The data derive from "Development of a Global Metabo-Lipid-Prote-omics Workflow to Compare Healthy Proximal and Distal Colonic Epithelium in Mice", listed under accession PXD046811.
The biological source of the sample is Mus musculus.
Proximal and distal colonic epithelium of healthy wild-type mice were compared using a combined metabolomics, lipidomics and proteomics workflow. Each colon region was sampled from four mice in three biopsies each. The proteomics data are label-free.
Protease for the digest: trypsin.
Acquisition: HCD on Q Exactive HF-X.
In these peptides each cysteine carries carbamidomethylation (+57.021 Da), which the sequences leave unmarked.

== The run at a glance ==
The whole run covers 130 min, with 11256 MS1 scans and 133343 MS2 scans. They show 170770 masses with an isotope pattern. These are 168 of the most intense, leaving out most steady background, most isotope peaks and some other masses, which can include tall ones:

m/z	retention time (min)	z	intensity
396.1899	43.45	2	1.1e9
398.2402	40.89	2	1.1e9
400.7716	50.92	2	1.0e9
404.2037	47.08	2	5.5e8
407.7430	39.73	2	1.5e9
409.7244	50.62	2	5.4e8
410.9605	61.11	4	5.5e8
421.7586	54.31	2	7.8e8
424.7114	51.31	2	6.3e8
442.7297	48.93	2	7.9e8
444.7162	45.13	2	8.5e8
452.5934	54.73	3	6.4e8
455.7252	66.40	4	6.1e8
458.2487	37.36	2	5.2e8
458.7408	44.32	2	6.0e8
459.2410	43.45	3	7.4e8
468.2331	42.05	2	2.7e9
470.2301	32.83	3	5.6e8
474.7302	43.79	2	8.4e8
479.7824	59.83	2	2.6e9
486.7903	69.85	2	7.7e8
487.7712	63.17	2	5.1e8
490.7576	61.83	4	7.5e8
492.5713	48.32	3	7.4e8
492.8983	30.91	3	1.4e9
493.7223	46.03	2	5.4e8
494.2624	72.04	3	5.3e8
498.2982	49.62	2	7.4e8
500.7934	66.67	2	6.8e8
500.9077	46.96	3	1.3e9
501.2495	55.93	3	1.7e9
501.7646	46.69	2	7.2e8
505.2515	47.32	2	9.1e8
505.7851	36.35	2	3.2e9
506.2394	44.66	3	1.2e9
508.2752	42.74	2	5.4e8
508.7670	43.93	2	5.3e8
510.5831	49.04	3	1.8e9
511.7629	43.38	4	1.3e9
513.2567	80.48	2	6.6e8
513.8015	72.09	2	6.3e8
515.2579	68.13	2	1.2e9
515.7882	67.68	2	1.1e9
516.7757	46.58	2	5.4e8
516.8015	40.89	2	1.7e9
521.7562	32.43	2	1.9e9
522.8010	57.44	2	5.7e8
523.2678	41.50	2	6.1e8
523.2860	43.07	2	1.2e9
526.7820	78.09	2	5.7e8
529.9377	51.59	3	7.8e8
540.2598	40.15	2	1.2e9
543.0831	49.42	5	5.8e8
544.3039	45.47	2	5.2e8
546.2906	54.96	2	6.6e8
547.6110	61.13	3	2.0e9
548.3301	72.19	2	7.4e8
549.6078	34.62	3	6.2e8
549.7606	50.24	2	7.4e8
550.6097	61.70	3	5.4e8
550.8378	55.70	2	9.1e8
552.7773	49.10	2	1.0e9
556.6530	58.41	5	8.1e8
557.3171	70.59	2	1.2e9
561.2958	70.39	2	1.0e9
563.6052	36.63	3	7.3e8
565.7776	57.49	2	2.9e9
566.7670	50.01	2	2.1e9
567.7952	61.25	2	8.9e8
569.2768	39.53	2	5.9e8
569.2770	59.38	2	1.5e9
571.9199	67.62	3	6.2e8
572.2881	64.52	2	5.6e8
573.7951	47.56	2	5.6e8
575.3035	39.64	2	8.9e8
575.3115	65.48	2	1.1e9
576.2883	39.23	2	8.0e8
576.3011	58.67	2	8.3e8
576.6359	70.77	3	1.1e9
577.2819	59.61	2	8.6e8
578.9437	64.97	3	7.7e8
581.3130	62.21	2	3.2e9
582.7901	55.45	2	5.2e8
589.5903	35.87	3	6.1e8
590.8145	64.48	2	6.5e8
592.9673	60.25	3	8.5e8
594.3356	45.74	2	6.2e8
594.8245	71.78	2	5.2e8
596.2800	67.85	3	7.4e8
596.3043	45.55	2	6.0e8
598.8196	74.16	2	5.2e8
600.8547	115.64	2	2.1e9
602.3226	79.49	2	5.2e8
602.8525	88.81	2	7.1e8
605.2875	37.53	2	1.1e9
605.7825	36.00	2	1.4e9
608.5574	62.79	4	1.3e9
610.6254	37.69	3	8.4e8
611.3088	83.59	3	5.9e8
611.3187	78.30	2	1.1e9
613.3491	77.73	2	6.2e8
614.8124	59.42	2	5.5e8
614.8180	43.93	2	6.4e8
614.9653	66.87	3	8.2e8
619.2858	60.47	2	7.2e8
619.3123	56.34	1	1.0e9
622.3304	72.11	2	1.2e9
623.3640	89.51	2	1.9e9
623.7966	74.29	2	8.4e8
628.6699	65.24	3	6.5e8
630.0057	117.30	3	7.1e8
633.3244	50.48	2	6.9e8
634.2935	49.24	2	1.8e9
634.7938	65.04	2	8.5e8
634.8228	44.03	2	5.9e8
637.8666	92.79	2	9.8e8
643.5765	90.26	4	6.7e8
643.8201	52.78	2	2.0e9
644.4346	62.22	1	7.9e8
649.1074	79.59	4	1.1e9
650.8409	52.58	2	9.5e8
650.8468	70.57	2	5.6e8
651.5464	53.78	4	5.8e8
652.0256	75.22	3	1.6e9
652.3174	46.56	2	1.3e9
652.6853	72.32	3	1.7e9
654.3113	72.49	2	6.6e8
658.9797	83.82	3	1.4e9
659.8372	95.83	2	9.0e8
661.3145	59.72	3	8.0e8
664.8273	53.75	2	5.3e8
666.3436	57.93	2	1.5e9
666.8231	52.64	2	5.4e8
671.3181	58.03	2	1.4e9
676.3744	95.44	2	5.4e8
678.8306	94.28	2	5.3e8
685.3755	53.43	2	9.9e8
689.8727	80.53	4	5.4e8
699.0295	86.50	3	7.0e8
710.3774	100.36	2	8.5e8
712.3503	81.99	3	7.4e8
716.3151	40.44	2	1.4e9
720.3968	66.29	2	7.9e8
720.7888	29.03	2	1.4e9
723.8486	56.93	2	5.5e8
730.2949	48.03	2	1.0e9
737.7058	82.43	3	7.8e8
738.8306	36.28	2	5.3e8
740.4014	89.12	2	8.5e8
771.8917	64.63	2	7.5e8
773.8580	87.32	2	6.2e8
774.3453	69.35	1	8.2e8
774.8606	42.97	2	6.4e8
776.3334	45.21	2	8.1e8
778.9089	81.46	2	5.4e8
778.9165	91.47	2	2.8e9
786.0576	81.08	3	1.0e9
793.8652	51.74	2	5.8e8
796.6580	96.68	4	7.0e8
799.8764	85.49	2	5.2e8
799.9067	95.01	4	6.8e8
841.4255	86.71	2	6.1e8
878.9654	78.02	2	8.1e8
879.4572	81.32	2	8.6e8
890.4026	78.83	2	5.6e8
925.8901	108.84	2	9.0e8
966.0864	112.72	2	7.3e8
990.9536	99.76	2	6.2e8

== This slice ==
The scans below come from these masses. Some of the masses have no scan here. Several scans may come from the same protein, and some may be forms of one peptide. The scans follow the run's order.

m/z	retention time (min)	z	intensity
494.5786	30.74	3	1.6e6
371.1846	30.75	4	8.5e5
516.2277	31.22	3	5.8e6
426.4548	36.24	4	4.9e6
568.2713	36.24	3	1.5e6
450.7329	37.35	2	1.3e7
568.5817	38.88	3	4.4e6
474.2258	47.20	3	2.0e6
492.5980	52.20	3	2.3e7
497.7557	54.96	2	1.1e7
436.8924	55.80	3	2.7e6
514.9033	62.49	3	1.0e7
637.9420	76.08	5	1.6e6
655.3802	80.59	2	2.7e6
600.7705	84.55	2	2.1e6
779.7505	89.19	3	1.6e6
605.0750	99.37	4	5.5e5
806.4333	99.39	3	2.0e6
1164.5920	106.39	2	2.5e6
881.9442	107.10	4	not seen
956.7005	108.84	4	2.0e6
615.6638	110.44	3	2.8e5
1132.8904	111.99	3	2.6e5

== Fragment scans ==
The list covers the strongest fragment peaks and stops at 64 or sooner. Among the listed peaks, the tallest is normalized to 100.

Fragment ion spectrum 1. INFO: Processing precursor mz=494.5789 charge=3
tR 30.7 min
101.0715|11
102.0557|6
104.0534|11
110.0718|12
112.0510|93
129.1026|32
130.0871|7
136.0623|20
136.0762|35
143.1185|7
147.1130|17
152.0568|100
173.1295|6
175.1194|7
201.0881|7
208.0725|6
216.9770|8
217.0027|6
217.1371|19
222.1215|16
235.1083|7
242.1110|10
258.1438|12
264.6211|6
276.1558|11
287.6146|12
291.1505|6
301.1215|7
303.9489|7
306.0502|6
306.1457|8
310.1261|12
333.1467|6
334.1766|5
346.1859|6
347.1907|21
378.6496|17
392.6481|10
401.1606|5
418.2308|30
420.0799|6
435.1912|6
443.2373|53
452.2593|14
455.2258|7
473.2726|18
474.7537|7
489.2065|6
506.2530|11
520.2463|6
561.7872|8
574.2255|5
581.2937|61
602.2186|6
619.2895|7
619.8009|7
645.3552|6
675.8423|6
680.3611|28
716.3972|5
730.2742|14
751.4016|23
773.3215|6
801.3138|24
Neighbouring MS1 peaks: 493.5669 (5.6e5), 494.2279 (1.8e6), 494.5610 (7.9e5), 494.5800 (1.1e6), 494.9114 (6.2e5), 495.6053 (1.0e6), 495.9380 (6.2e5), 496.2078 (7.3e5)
Peptide: MLDHEGKEVPGNR, secure
From: Pre-mRNA-splicing factor ISY1 homolog (Isy1, Q69ZQ2)
Fragment matches: 102.06 [immonium E]; 104.05 [immonium M]; 110.07 [immonium H]; 175.12 [y1]; 217.14 [a2]; 222.12 [y4²⁺]; 346.19 [y3]; 443.24 [y4]; 520.25 [b9²⁺]; 561.79 [y10²⁺]; 675.84 [y12²⁺]

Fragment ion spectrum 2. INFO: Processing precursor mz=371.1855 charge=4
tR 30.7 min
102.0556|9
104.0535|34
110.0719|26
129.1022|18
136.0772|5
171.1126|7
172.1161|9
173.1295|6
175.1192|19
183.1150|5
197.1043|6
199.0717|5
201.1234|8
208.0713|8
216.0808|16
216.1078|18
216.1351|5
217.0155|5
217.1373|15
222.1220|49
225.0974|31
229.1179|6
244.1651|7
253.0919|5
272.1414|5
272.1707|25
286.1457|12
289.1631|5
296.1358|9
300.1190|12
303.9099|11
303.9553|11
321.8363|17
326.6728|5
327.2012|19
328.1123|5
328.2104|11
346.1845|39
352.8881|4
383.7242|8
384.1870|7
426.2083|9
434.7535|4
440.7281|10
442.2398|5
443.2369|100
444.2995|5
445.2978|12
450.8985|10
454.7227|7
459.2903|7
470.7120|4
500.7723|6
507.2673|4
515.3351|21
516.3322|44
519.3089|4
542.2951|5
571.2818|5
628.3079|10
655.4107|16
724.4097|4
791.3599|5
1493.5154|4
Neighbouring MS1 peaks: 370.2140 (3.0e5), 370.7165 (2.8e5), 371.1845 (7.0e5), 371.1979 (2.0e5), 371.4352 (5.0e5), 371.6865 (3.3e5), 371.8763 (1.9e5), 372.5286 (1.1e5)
The same neutral mass as scan 1, at another charge and at about the same time. Recurring here: scan 1's y1, y3, y4 and y4²⁺.
Peptide: MLDHEGKEVPGNR, secure
From: Pre-mRNA-splicing factor ISY1 homolog (Isy1, Q69ZQ2)
Fragment matches: 102.06 [immonium E]; 104.05 [immonium M]; 110.07 [immonium H]; 175.12 [y1]; 217.14 [a2]; 222.12 [y4²⁺]; 289.16 [y2]; 346.18 [y3]; 426.21 [y4-NH3]; 443.24 [y4]; 450.90 [y12³⁺]; 470.71 [b8²⁺]

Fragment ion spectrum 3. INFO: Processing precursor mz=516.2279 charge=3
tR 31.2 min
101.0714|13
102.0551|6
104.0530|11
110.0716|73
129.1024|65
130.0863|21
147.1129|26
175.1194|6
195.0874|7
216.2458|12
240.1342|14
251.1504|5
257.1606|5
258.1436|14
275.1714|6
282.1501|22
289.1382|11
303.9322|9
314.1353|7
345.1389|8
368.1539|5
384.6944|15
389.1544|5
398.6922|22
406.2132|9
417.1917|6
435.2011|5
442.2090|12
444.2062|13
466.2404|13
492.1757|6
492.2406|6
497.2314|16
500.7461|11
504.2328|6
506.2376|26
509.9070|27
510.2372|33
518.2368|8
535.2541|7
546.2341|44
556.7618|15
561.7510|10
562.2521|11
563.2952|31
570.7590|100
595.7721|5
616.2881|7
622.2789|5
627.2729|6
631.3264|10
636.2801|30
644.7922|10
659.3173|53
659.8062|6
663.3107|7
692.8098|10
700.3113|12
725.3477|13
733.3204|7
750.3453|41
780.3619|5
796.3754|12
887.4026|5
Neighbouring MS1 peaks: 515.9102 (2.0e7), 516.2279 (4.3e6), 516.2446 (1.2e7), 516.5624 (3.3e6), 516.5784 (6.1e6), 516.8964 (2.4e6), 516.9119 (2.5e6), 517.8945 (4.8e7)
Peptide: no reliable match

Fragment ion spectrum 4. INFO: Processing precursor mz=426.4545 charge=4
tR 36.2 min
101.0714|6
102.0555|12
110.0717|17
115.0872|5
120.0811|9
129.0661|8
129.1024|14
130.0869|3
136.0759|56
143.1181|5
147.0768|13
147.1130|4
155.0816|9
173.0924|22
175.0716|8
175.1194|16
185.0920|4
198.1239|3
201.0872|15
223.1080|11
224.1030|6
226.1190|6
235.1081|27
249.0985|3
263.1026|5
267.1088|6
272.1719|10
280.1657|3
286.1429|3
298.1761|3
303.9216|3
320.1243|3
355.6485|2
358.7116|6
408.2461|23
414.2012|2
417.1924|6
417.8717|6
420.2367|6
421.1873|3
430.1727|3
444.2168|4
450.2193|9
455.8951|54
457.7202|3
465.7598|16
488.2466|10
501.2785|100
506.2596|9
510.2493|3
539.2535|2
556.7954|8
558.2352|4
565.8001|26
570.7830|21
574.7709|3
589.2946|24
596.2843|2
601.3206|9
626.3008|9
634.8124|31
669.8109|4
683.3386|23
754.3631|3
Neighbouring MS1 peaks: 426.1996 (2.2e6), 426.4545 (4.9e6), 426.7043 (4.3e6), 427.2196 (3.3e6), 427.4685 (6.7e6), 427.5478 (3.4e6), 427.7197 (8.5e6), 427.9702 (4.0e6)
Peptide: SSYPQETRPVHMDR, secure
From: Nucleoporin Nup37 (Nup37, Q9CWU9)
Fragment matches: 101.07 [immonium Q]; 102.06 [immonium E]; 110.07 [immonium H]; 136.08 [immonium Y]; 147.08 [a2]; 175.07 [b2]; 175.12 [y1]; 320.12 [b3-H2O]; 421.19 [y3]; 455.90 [y11³⁺]; 506.26 [y8²⁺]; 510.25 [y12³⁺]; 570.78 [y9²⁺]; 626.30 [y10-NH3²⁺]; 634.81 [y10²⁺]; 683.34 [y11²⁺]; 754.36 [y6]

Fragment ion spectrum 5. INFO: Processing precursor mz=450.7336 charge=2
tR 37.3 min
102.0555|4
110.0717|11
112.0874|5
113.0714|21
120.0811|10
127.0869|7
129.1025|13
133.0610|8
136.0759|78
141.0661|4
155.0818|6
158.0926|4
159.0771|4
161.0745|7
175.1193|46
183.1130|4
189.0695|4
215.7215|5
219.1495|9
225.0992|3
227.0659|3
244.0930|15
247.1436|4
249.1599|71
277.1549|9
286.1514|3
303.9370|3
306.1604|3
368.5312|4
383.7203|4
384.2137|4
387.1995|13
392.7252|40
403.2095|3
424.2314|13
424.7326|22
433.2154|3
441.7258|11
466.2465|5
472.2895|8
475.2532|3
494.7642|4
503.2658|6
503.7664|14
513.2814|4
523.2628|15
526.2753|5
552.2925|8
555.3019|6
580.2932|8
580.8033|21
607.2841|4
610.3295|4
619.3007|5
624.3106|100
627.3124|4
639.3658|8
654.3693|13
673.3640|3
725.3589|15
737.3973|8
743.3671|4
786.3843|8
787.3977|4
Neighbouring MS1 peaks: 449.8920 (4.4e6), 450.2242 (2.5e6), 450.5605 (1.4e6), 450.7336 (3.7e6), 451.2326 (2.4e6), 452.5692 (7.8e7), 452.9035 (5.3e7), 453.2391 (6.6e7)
Peptide: YITGYQR, secure
From: Regenerating islet-derived protein 4 (Reg4, Q9D8G5)
Fragment matches: 112.09 [immonium R-NH3]; 136.08 [immonium Y]; 141.07 [int TG-H2O]; 158.09 [y1-NH3]; 159.08 [int TG]; 175.12 [y1]; 249.16 [a2]; 277.15 [b2]; 286.15 [y2-NH3]; 441.73 [p-H2O²⁺]; 466.25 [y3]; 523.26 [y4]; 607.28 [y5-NH3]; 624.31 [y5]; 737.40 [y6]

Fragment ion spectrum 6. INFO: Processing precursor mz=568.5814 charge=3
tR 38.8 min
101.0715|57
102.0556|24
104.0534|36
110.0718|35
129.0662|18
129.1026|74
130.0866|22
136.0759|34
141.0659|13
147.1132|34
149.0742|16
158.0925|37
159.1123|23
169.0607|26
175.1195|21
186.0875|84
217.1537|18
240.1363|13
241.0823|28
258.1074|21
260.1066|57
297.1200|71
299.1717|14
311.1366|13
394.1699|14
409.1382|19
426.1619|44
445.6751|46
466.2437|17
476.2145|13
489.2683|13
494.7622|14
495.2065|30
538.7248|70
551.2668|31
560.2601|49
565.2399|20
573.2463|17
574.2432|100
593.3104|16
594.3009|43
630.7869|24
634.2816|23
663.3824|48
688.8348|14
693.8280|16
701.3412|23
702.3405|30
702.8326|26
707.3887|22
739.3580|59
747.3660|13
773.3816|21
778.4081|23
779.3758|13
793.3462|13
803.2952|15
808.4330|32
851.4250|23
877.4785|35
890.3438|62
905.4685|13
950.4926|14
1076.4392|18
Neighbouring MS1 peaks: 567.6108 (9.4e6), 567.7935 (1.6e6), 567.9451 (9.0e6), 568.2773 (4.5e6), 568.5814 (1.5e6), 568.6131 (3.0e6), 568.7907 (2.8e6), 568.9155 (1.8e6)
Peptide: EGQELASVSDDHTCR, secure
From: Nucleoporin Nup37 (Nup37, Q9CWU9)
Fragment matches: 101.07 [immonium Q]; 102.06 [a1]; 110.07 [immonium H]; 158.09 [y1-NH3]; 169.06 [b2-H2O]; 175.12 [y1]; 297.12 [b3-H2O]; 426.16 [b4-H2O]; 445.68 [y7²⁺]; 495.21 [y8²⁺]; 538.72 [y9²⁺]; 565.24 [y10-H2O²⁺]; 573.25 [y4]; 574.24 [y10²⁺]; 630.79 [y11²⁺]; 890.34 [y7]; 1076.44 [y9]

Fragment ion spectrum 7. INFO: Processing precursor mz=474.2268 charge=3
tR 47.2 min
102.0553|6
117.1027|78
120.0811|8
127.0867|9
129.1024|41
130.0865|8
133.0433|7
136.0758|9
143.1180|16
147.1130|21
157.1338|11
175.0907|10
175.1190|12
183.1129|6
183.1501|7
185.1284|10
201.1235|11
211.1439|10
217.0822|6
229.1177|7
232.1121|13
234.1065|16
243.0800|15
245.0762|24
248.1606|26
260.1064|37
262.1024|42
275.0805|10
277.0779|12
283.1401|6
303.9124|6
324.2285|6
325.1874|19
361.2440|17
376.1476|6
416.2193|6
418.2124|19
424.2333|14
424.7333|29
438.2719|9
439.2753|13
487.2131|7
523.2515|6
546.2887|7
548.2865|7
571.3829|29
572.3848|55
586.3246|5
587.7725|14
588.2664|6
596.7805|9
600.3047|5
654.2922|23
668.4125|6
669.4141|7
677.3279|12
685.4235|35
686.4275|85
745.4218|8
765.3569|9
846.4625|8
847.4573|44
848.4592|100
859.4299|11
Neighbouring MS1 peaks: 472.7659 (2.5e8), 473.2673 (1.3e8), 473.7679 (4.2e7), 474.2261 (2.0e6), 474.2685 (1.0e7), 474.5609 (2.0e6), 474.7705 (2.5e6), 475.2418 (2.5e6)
Peptide: LDEEEKMEIER, probable
From: Ras association domain-containing protein 6 (Rassf6, Q80UQ2)
Fragment matches: 102.06 [immonium E]; 175.12 [y1]; 201.12 [a2]; 229.12 [b2]; 523.25 [y8-H2O²⁺]; 546.29 [y4]; 587.77 [y9-H2O²⁺]; 588.27 [y9-NH3²⁺]; 596.78 [y9²⁺]; 654.29 [y10²⁺]; 677.33 [y5]

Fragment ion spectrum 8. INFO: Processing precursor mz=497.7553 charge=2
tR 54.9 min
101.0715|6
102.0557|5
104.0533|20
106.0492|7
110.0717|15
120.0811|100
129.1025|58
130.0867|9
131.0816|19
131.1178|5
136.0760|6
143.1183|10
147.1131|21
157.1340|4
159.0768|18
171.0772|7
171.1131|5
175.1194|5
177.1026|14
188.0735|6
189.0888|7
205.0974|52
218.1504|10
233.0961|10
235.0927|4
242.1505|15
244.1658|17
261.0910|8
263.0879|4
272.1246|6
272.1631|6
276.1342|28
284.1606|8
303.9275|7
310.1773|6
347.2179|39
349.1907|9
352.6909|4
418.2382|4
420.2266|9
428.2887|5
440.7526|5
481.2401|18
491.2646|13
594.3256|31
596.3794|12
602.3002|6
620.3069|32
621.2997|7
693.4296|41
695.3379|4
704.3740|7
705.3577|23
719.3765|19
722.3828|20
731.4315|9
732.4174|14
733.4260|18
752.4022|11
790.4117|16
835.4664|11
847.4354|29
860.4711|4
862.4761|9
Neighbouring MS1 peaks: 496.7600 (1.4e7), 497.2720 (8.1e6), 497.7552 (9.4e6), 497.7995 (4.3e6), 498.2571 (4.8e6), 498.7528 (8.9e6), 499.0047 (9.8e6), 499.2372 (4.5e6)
Peptide: FGAVEAAMAK, secure
From: Prostaglandin E synthase 2 (Ptges2, Q8BWM0)
Fragment matches: 102.06 [immonium E]; 104.05 [immonium M]; 120.08 [immonium F]; 129.10 [y1-H2O]; 130.09 [y1-NH3]; 143.12 [int AV-CO]; 147.11 [y1]; 171.11 [int AV]; 177.10 [a2]; 205.10 [b2]; 218.15 [y2]; 272.12 [int EAA]; 276.13 [b3]; 349.19 [y3]; 420.23 [y4]; 491.26 [y5]; 602.30 [y6-H2O]; 620.31 [y6]; 719.38 [y7]; 790.41 [y8]; 847.44 [y9]

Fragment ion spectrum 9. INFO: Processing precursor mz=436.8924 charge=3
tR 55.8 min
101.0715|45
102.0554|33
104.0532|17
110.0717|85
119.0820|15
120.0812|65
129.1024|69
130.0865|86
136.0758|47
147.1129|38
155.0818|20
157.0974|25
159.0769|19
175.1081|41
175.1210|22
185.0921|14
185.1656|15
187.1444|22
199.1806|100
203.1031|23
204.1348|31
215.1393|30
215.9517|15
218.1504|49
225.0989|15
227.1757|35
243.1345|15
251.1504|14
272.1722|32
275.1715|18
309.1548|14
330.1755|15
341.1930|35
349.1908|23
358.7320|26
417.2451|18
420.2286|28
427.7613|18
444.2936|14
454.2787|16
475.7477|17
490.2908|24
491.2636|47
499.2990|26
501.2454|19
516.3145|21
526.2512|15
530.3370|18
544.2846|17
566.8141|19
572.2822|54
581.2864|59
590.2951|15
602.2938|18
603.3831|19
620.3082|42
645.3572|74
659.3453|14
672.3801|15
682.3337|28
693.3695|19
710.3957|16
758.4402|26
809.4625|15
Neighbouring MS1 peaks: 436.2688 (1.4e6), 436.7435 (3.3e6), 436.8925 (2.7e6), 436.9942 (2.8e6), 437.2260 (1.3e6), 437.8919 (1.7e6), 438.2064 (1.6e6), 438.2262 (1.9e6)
Against scan 8, this peptide measures about 314.16 Da heavier. The peaks in common include that scan's y1, y2, y3, y4, y5 and y6. Shifted by that mass: that scan's b3 to 590.30 (b6 here).
Peptide: EGKFGAVEAAMAK, secure
From: Prostaglandin E synthase 2 (Ptges2, Q8BWM0)
Fragment matches: 102.06 [a1]; 104.05 [immonium M]; 120.08 [immonium F]; 129.10 [y1-H2O]; 130.09 [y1-NH3]; 147.11 [y1]; 159.08 [a2]; 218.15 [y2]; 349.19 [y3]; 420.23 [y4]; 491.26 [y5]; 501.25 [b5-H2O]; 572.28 [b6-H2O]; 590.30 [b6]; 602.29 [y6-H2O]; 620.31 [y6]
Probably mixed in: LLELQAGK (2+), giving 204.13 [y2]; 227.18 [b2]; 275.17 [y3]; 516.31 [y5]; 645.36 [y6]; 758.44 [y7]

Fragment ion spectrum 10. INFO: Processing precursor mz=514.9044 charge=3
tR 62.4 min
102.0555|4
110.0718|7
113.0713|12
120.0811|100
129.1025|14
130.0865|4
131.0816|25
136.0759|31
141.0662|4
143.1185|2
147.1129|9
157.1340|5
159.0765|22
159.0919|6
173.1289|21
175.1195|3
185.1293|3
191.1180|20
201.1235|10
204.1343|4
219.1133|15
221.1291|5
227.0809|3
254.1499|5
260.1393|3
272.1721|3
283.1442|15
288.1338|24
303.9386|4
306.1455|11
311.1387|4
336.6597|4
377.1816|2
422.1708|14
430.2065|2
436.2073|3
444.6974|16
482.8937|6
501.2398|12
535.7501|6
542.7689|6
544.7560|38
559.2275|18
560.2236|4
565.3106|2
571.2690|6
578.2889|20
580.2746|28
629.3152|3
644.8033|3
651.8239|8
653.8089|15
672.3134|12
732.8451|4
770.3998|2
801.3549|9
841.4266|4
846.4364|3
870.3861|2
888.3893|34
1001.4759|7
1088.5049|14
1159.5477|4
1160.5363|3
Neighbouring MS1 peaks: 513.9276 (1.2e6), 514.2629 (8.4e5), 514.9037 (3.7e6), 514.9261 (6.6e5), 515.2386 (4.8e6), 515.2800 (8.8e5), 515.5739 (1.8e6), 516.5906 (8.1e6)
Peptide: unknown

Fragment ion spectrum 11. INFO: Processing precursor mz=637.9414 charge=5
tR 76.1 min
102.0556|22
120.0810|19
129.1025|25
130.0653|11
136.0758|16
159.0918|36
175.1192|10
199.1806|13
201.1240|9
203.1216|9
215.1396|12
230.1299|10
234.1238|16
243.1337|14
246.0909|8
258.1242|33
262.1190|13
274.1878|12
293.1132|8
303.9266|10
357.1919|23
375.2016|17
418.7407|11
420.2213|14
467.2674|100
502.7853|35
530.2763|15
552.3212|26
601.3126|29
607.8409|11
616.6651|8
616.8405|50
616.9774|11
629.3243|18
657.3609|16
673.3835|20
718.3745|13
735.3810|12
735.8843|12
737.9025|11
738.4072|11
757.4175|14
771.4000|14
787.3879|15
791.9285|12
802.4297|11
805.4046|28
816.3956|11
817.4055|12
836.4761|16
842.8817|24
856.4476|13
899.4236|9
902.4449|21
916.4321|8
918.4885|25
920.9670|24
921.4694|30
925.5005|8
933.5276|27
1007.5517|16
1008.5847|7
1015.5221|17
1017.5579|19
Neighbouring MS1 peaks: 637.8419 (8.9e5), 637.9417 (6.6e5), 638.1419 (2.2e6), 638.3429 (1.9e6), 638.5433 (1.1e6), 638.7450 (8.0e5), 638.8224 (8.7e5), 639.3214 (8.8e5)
Peptide: CKAAVAWEAGKPLSIEEIEVAPPKAHEVR, secure
From: Alcohol dehydrogenase class-3 (Adh5, P28474)
Fragment matches: 102.06 [immonium E]; 159.09 [immonium W]; 175.12 [y1]; 201.12 [int LS]; 215.14 [int IE-CO]; 230.13 [int AW-CO]; 243.13 [int IE]; 258.12 [int AW]; 274.19 [y2]; 357.19 [int VAW]; 418.74 [y7²⁺]; 467.27 [y8²⁺]; 502.79 [y9²⁺]; 530.28 [b5]; 552.32 [y10²⁺]; 601.31 [b6]; 607.84 [y11-H2O²⁺]; 616.84 [y11²⁺]; 673.38 [y12²⁺]; 735.38 [b14²⁺]; 735.88 [b14²⁺ 13C]; 737.90 [y13²⁺]; 738.41 [y13²⁺ 13C]; 757.42 [y21³⁺]; 787.39 [b7]; 791.93 [b15²⁺]; 802.43 [y14²⁺]; 836.48 [y7]; 856.45 [b16²⁺]; 916.43 [b8]; 920.97 [b17²⁺]; 921.47 [b17²⁺ 13C]; 933.53 [y8]; 1007.55 [y18²⁺]

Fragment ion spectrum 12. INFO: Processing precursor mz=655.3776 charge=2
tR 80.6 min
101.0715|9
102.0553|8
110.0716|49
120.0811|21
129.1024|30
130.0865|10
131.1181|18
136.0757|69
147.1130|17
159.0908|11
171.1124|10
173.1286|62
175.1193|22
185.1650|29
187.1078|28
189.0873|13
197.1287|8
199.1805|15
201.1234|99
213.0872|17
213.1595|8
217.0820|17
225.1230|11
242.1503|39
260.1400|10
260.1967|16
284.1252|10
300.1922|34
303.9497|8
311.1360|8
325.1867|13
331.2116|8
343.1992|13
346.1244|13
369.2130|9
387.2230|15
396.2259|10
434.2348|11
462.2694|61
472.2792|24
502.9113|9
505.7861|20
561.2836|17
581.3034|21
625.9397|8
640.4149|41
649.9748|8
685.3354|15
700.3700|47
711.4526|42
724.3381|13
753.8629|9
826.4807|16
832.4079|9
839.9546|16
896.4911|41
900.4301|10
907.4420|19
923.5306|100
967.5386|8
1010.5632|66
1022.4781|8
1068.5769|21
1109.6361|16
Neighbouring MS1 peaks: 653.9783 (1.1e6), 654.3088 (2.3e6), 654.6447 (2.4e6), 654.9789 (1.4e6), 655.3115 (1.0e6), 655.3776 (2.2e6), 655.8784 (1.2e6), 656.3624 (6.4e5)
Peptide: SLVSPDAPLVGVR, secure
From: Immunity-related GTPase family Q protein (Irgq, Q8VIM9)
Fragment matches: 173.13 [a2]; 175.12 [y1]; 185.17 [int LV-CO]; 187.11 [int VS]; 201.12 [b2]; 213.09 [int PD]; 213.16 [int LV]; 284.13 [int PDA]; 300.19 [b3]; 331.21 [y3]; 369.21 [b4-H2O]; 387.22 [b4]; 462.27 [y9²⁺]; 505.79 [y10²⁺]; 640.41 [y6]; 711.45 [y7]; 826.48 [y8]; 923.53 [y9]; 1010.56 [y10]; 1109.64 [y11]
Probably mixed in: LQTAPVPMPDLK (2+), giving 147.11 [y1]; 242.15 [b2]; 260.20 [y2]; 343.20 [b3]; 472.28 [y4]; 700.37 [y6]; 896.49 [y8]; 1068.58 [y10]

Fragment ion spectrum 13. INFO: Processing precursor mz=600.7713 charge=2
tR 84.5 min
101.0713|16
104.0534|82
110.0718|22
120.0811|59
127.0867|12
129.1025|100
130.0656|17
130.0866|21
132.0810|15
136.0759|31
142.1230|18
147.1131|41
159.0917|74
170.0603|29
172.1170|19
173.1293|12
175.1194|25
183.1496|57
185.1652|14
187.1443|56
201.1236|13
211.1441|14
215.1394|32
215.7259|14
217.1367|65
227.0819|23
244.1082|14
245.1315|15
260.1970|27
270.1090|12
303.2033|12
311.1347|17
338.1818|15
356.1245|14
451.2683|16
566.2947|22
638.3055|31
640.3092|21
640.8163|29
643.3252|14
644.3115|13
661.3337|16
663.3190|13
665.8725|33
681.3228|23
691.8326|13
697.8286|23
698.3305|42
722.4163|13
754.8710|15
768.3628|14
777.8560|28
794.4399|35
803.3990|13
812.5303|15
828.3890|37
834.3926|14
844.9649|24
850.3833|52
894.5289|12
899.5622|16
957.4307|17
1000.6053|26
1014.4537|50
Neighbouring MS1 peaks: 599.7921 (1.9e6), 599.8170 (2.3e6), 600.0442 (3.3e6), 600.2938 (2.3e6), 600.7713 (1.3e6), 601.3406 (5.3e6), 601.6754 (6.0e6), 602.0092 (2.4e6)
Peptide: WGEFDDLYR, secure
From: Ras association domain-containing protein 6 (Rassf6, Q80UQ2)
Fragment matches: 120.08 [immonium F]; 136.08 [immonium Y]; 159.09 [immonium W]; 175.12 [y1]; 244.11 [b2]; 338.18 [y2]; 451.27 [y3]; 566.29 [y4]; 681.32 [y5]; 828.39 [y6]; 957.43 [y7]; 1014.45 [y8]

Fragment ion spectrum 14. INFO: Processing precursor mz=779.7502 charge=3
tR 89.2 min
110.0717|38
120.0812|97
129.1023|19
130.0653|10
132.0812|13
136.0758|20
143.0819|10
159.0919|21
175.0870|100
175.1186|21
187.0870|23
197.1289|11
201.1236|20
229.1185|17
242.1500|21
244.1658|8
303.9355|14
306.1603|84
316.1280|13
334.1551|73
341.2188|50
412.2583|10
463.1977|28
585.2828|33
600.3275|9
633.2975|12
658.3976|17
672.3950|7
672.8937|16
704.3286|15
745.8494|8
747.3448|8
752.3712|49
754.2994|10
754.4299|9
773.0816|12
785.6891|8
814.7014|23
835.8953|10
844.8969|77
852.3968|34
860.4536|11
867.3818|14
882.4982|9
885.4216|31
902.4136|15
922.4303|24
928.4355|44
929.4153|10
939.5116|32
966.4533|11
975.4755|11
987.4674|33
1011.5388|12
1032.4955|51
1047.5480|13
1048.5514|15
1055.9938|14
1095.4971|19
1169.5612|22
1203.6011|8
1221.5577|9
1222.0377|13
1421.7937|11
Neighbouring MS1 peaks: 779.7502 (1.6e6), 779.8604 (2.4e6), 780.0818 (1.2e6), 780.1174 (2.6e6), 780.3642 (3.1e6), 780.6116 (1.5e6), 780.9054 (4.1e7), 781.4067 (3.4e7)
Peptide: AAVAW[Dioxidation]EAGKPLSIEEIEVAPPK, outside chance
From: Alcohol dehydrogenase class-3 (Adh5, P28474), if the peptide is right
Fragment matches: 129.10 [y1-H2O]; 143.08 [b2]; 159.09 [immonium W]; 242.15 [b3]; 244.17 [y2]; 341.22 [y3]; 412.26 [y4]; 882.50 [y8]; 1011.54 [y9]; 1047.55 [b20²⁺]; 1048.55 [y19²⁺]; 1421.79 [y13]

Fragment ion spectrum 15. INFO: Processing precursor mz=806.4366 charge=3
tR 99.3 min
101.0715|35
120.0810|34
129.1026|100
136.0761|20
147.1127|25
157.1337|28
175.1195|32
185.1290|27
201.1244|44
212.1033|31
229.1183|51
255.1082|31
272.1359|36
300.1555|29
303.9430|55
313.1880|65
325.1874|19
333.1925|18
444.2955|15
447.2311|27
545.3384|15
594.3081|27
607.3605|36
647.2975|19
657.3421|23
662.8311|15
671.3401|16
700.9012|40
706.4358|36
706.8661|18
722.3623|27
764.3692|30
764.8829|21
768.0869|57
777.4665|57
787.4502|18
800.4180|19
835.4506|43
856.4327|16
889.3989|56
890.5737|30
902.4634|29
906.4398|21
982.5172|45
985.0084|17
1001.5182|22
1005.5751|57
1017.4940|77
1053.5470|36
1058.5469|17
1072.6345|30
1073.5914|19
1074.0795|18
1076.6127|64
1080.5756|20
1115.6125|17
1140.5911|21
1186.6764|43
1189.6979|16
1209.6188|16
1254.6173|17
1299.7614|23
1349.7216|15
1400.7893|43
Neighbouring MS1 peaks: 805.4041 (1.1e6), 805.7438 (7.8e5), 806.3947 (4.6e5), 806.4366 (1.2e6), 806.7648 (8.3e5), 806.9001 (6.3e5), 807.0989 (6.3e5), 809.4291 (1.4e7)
Peptide: DRPFMGGQKPNLADLAVYGVLR, probable
From: Prostaglandin E synthase 2 (Ptges2, Q8BWM0)
Fragment matches: 101.07 [immonium Q]; 120.08 [immonium F]; 136.08 [immonium Y]; 175.12 [y1]; 255.11 [b2-NH3]; 272.14 [b2]; 300.16 [int LAD]; 325.19 [int PNL]; 444.30 [y4]; 607.36 [y5]; 647.30 [b5]; 662.83 [b12-NH3²⁺]; 671.34 [b12²⁺]; 700.90 [y13²⁺]; 706.44 [y6]; 706.87 [b13²⁺]; 764.37 [b14²⁺]; 768.09 [y21³⁺]; 777.47 [y7]; 800.42 [p-H2O³⁺]; 856.43 [b16²⁺]; 889.40 [b8]; 1005.58 [y9]; 1017.49 [b9]; 1073.59 [y20²⁺]; 1076.61 [y10]; 1189.70 [y11]; 1400.79 [y13]
Probably mixed in: LDENSAFLQFNWK (2+), giving 147.11 [y1]; 229.12 [b2]; 333.19 [y2]; 594.31 [y4]; 722.36 [y5]; 835.45 [y6]; 982.52 [y7]; 1140.59 [y9]

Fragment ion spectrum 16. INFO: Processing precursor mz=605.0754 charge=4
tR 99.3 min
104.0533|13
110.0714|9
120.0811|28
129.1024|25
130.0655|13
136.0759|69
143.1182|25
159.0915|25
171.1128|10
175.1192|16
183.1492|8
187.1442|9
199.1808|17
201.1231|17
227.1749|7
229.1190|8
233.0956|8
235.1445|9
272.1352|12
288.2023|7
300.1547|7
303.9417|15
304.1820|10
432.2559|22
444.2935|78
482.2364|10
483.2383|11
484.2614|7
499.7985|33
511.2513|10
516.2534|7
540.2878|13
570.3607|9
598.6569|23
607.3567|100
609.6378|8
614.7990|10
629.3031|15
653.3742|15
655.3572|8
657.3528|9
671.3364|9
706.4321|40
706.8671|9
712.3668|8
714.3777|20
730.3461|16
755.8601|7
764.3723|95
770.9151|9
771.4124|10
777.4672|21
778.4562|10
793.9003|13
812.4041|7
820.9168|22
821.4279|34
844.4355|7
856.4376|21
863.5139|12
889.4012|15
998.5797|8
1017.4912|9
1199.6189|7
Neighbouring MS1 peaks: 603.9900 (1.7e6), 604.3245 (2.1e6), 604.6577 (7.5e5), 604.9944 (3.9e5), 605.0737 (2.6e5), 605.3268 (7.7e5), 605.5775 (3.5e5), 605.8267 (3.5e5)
The same neutral mass as scan 15, in a different charge state and at about the same time. Recurring here: scan 15's b13²⁺, b14²⁺, b16²⁺, y1, y4, y5, y6 and y7.
Peptide: DRPFMGGQKPNLADLAVYGVLR, secure
From: Prostaglandin E synthase 2 (Ptges2, Q8BWM0)
Fragment matches: 104.05 [immonium M]; 120.08 [immonium F]; 136.08 [immonium Y]; 143.12 [int AV-CO]; 171.11 [int AV]; 175.12 [y1]; 201.12 [int DL-CO]; 229.12 [int DL]; 272.14 [b2]; 288.20 [y2]; 300.15 [int LAD]; 304.18 [y5²⁺]; 444.29 [y4]; 511.25 [int PNLAD]; 516.25 [b4]; 607.36 [y5]; 614.80 [b11²⁺]; 671.34 [b12²⁺]; 706.43 [y6]; 706.87 [b13²⁺]; 755.86 [b14-NH3²⁺]; 764.37 [b14²⁺]; 777.47 [y7]; 812.40 [b15-NH3²⁺]; 820.92 [b15²⁺]; 856.44 [b16²⁺]; 889.40 [b8]; 1017.49 [b9]

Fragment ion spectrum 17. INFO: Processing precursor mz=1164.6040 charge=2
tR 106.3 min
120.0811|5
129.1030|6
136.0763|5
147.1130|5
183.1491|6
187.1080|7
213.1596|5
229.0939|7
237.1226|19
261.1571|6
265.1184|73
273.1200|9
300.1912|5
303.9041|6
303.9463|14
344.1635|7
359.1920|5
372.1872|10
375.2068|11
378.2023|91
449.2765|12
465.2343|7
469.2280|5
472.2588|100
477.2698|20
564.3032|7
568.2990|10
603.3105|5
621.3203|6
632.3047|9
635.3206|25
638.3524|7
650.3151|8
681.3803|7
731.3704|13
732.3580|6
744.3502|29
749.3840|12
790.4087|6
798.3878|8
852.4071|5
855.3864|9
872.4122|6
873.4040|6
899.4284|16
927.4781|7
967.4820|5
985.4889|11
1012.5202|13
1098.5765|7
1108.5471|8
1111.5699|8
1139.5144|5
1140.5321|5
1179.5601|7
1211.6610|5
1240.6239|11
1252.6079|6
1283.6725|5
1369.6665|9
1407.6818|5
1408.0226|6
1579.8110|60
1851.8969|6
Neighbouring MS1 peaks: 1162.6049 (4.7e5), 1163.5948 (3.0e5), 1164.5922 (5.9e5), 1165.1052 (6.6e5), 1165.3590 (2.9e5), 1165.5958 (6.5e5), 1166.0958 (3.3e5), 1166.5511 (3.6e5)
Peptide: TYLVSGQPLEEVITYYPPMK, probable
From: Prostaglandin E synthase 2 (Ptges2, Q8BWM0)
Fragment matches: 129.10 [y1-H2O]; 136.08 [immonium Y]; 147.11 [y1]; 187.11 [int VS]; 213.16 [int LV]; 237.12 [a2]; 265.12 [b2]; 273.12 [int SGQ]; 300.19 [int LVS]; 372.19 [int VSGQ]; 375.21 [y3]; 378.20 [b3]; 449.28 [a4]; 469.23 [int PLEE]; 472.26 [y4]; 477.27 [b4]; 564.30 [b5]; 568.30 [int PLEEV]; 603.31 [b6-H2O]; 621.32 [b6]; 635.32 [y5]; 681.38 [int PLEEVI]; 731.37 [b7-H2O]; 732.36 [b7-NH3]; 749.38 [b7]; 790.41 [y13²⁺]; 798.39 [y6]; 899.43 [y7]; 967.48 [y17-NH3²⁺]; 1012.52 [y8]; 1111.57 [y9]; 1240.62 [y10]; 1369.67 [y11]; 1579.81 [y13]; 1851.90 [y16]

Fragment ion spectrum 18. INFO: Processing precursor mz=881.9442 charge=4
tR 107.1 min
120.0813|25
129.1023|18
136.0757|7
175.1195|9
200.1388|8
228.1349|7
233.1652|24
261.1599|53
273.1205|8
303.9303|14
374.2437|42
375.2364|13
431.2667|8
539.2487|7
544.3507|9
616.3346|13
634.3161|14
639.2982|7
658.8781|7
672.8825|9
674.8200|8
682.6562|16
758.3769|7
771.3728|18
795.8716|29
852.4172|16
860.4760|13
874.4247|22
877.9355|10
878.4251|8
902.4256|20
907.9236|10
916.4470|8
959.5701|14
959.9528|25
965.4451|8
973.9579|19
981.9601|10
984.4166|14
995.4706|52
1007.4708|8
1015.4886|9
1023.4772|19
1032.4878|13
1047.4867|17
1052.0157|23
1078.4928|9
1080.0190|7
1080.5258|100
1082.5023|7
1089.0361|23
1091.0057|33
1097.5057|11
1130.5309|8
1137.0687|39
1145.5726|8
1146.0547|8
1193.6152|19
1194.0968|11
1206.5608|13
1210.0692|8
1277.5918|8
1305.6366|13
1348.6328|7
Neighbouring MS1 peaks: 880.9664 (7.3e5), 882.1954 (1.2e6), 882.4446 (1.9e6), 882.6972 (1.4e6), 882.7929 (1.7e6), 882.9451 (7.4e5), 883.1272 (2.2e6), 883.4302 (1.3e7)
Peptide: KIKVDEFVTGNLSFDQINQAFDLMHSGDSIR, secure
From: Alcohol dehydrogenase class-3 (Adh5, P28474)
Fragment matches: 120.08 [immonium F]; 175.12 [y1]; 273.12 [int TGN]; 375.24 [y3]; 616.33 [b11²⁺]; 634.32 [y6]; 639.30 [y11²⁺]; 672.88 [b12²⁺]; 674.82 [y12²⁺]; 771.37 [y7]; 795.87 [y14²⁺]; 852.42 [y15²⁺]; 860.48 [b7]; 902.43 [y8]; 907.92 [y16-NH3²⁺]; 916.45 [y16²⁺]; 959.57 [b8]; 965.45 [y17-NH3²⁺]; 973.96 [y17²⁺]; 1015.49 [y9]; 1047.49 [y18²⁺]; 1082.50 [y19-NH3²⁺]; 1091.01 [y19²⁺]; 1130.53 [y10]; 1277.59 [y11]; 1348.63 [y12]

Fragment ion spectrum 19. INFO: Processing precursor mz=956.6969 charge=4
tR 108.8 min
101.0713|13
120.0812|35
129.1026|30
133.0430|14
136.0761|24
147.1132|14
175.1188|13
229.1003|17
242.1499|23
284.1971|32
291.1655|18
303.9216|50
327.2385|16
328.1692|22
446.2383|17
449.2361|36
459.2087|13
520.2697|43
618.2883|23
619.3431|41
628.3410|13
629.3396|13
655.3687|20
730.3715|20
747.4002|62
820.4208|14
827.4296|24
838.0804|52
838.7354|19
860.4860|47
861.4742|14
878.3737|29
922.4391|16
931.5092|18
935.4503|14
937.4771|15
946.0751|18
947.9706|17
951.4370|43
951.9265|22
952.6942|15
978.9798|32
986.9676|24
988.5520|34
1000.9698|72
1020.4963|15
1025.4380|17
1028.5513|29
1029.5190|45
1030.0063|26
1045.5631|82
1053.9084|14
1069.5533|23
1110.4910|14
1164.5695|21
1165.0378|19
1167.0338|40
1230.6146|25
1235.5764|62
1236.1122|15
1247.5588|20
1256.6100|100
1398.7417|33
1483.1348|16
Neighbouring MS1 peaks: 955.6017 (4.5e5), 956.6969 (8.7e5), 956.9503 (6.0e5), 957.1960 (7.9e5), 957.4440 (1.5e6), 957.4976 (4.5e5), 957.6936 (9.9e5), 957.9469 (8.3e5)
Peptide: LRDEELAELEDELCKLTCDCTGQGGAIQVASAGSK, probable
From: Tumor necrosis factor receptor type 1-associated DEATH domain protein (Tradd, Q3U0V2)
Fragment matches: 101.07 [immonium Q]; 129.10 [y1-H2O]; 133.04 [immonium C(cam)]; 147.11 [y1]; 242.15 [int GAI]; 291.17 [y3]; 449.24 [y5]; 520.27 [y6]; 619.34 [y7]; 730.37 [y8-NH3]; 747.40 [y8]; 827.43 [b7]; 860.49 [y9]; 922.44 [b15²⁺]; 931.51 [y10]; 946.08 [b24³⁺]; 978.98 [b16²⁺]; 988.55 [y11]; 1020.50 [b17-H2O²⁺]; 1028.55 [y12-NH3]; 1029.52 [b17²⁺]; 1045.56 [y12]; 1069.55 [b9]; 1167.03 [b19²⁺]; 1247.56 [y24-NH3²⁺]

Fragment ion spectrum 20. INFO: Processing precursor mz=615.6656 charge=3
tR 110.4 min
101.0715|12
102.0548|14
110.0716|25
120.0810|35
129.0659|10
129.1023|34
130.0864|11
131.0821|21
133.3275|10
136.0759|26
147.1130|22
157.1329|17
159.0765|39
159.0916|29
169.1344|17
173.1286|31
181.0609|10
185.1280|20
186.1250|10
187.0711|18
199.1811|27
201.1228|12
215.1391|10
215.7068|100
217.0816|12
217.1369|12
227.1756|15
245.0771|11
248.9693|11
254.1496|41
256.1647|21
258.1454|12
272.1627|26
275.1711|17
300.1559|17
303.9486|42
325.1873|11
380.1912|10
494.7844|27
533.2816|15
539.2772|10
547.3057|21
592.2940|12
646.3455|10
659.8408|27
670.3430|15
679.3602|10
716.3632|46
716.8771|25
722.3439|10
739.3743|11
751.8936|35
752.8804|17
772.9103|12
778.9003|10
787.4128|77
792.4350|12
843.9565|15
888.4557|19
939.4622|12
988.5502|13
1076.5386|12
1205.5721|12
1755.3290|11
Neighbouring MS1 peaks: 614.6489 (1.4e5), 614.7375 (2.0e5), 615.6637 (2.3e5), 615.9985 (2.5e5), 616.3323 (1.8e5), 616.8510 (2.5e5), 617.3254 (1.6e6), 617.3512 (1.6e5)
Peptide: ASLAAILEHSLFSTEQK, secure
From: MORC family CW-type zinc finger protein 3 (Morc3, F7BJB9)
Fragment matches: 101.07 [immonium Q]; 102.05 [immonium E]; 110.07 [immonium H]; 120.08 [immonium F]; 129.10 [y1-H2O]; 130.09 [y1-NH3]; 131.08 [a2]; 147.11 [y1]; 159.08 [b2]; 254.15 [b3-H2O]; 256.16 [int LAA]; 258.15 [y2-NH3]; 272.16 [b3]; 275.17 [y2]; 325.19 [b4-H2O]; 380.19 [int LEH]; 592.29 [y5]; 659.84 [y11²⁺]; 722.34 [y6-NH3]; 739.37 [y6]; 751.89 [y13²⁺]; 778.90 [y14-NH3²⁺]; 787.41 [y14²⁺]; 843.96 [y15²⁺]; 939.46 [y8]; 1076.54 [y9]; 1205.57 [y10]

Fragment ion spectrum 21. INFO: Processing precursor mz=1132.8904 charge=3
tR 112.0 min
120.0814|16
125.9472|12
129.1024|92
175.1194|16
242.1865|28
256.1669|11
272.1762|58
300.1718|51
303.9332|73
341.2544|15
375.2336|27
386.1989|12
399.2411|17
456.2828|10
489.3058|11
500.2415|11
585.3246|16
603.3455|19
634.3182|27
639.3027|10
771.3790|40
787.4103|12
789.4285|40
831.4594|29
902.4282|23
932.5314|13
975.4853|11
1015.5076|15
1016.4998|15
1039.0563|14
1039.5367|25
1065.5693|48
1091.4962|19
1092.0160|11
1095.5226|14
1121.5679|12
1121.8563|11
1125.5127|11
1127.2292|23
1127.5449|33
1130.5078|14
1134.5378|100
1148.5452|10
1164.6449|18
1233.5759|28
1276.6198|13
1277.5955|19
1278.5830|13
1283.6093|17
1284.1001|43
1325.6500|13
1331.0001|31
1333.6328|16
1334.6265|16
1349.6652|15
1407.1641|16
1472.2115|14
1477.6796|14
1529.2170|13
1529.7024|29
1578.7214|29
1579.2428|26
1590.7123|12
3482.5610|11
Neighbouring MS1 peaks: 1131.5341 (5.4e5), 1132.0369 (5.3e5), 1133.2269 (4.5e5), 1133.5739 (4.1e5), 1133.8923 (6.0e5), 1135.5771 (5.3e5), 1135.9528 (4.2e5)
Compared with scan 18, this peptide measures about 128.10 Da lighter. The peaks in common include scan 18's y3, y6, y7, y8, y9, y10, y11 and y11²⁺. Moved by the same mass: scan 18's b8 to 831.46 (b7 here).
Peptide: IKVDEFVTGNLSFDQINQAFDLMHSGDSIR, probable
From: Alcohol dehydrogenase class-3 (Adh5, P28474)
Fragment matches: 120.08 [immonium F]; 175.12 [y1]; 242.19 [b2]; 341.25 [b3]; 375.23 [y3]; 456.28 [b4]; 585.32 [b5]; 634.32 [y6]; 639.30 [y11²⁺]; 771.38 [y7]; 831.46 [b7]; 902.43 [y8]; 1015.51 [y9]; 1016.50 [b18-NH3²⁺]; 1127.23 [p-NH3³⁺]; 1130.51 [y10]; 1277.60 [y11]; 1283.61 [y23²⁺]; 1284.10 [y23²⁺ 13C]; 1590.71 [y14]

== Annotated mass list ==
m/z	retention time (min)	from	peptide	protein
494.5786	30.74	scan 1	MLDHEGKEVPGNR	Isy1
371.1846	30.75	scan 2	MLDHEGKEVPGNR	Isy1
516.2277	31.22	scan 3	no label	-
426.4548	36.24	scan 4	SSYPQETRPVHMDR	Nup37
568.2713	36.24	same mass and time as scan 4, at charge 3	SSYPQETRPVHMDR	Nup37
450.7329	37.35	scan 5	YITGYQR	Reg4
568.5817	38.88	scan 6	EGQELASVSDDHTCR	Nup37
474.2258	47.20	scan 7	LDEEEKMEIER	Rassf6
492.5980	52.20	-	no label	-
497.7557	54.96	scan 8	FGAVEAAMAK	Ptges2
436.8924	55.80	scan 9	EGKFGAVEAAMAK	Ptges2
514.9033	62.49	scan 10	no label	-
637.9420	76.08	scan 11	CKAAVAWEAGKPLSIEEIEVAPPKAHEVR	Adh5
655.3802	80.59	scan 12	SLVSPDAPLVGVR	Irgq
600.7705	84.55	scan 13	WGEFDDLYR	Rassf6
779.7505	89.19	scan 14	AAVAW[Dioxidation]EAGKPLSIEEIEVAPPK (only a guess)	Adh5, if the peptide is right
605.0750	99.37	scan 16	DRPFMGGQKPNLADLAVYGVLR	Ptges2
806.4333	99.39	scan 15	DRPFMGGQKPNLADLAVYGVLR	Ptges2
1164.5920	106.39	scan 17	TYLVSGQPLEEVITYYPPMK	Ptges2
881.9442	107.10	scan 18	KIKVDEFVTGNLSFDQINQAFDLMHSGDSIR	Adh5
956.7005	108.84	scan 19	LRDEELAELEDELCKLTCDCTGQGGAIQVASAGSK	Tradd
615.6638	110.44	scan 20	ASLAAILEHSLFSTEQK	Morc3
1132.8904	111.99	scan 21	IKVDEFVTGNLSFDQINQAFDLMHSGDSIR	Adh5

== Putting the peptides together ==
- Scans 4 and 6: 2 peptides of Nucleoporin Nup37 (Nup37, Q9CWU9). These scans cover residues 136-150 and 240-253 of its 326 residues.
- Scans 7 and 13: 2 peptides of Ras association domain-containing protein 6 (Rassf6, Q80UQ2). These scans cover residues 101-109 and 303-313 of its 341 residues.
- Scans 8, 9, 15, 16 and 17: 4 peptides of Prostaglandin E synthase 2 (Ptges2, Q8BWM0). These scans cover residues 173-192, 266-278 and 320-341 of its 384 residues.
- Scans 11, 18 and 21: 3 peptides of Alcohol dehydrogenase class-3 (Adh5, P28474). These scans cover residues 8-36 and 339-369 of its 374 residues. Scan 14 may belong here too.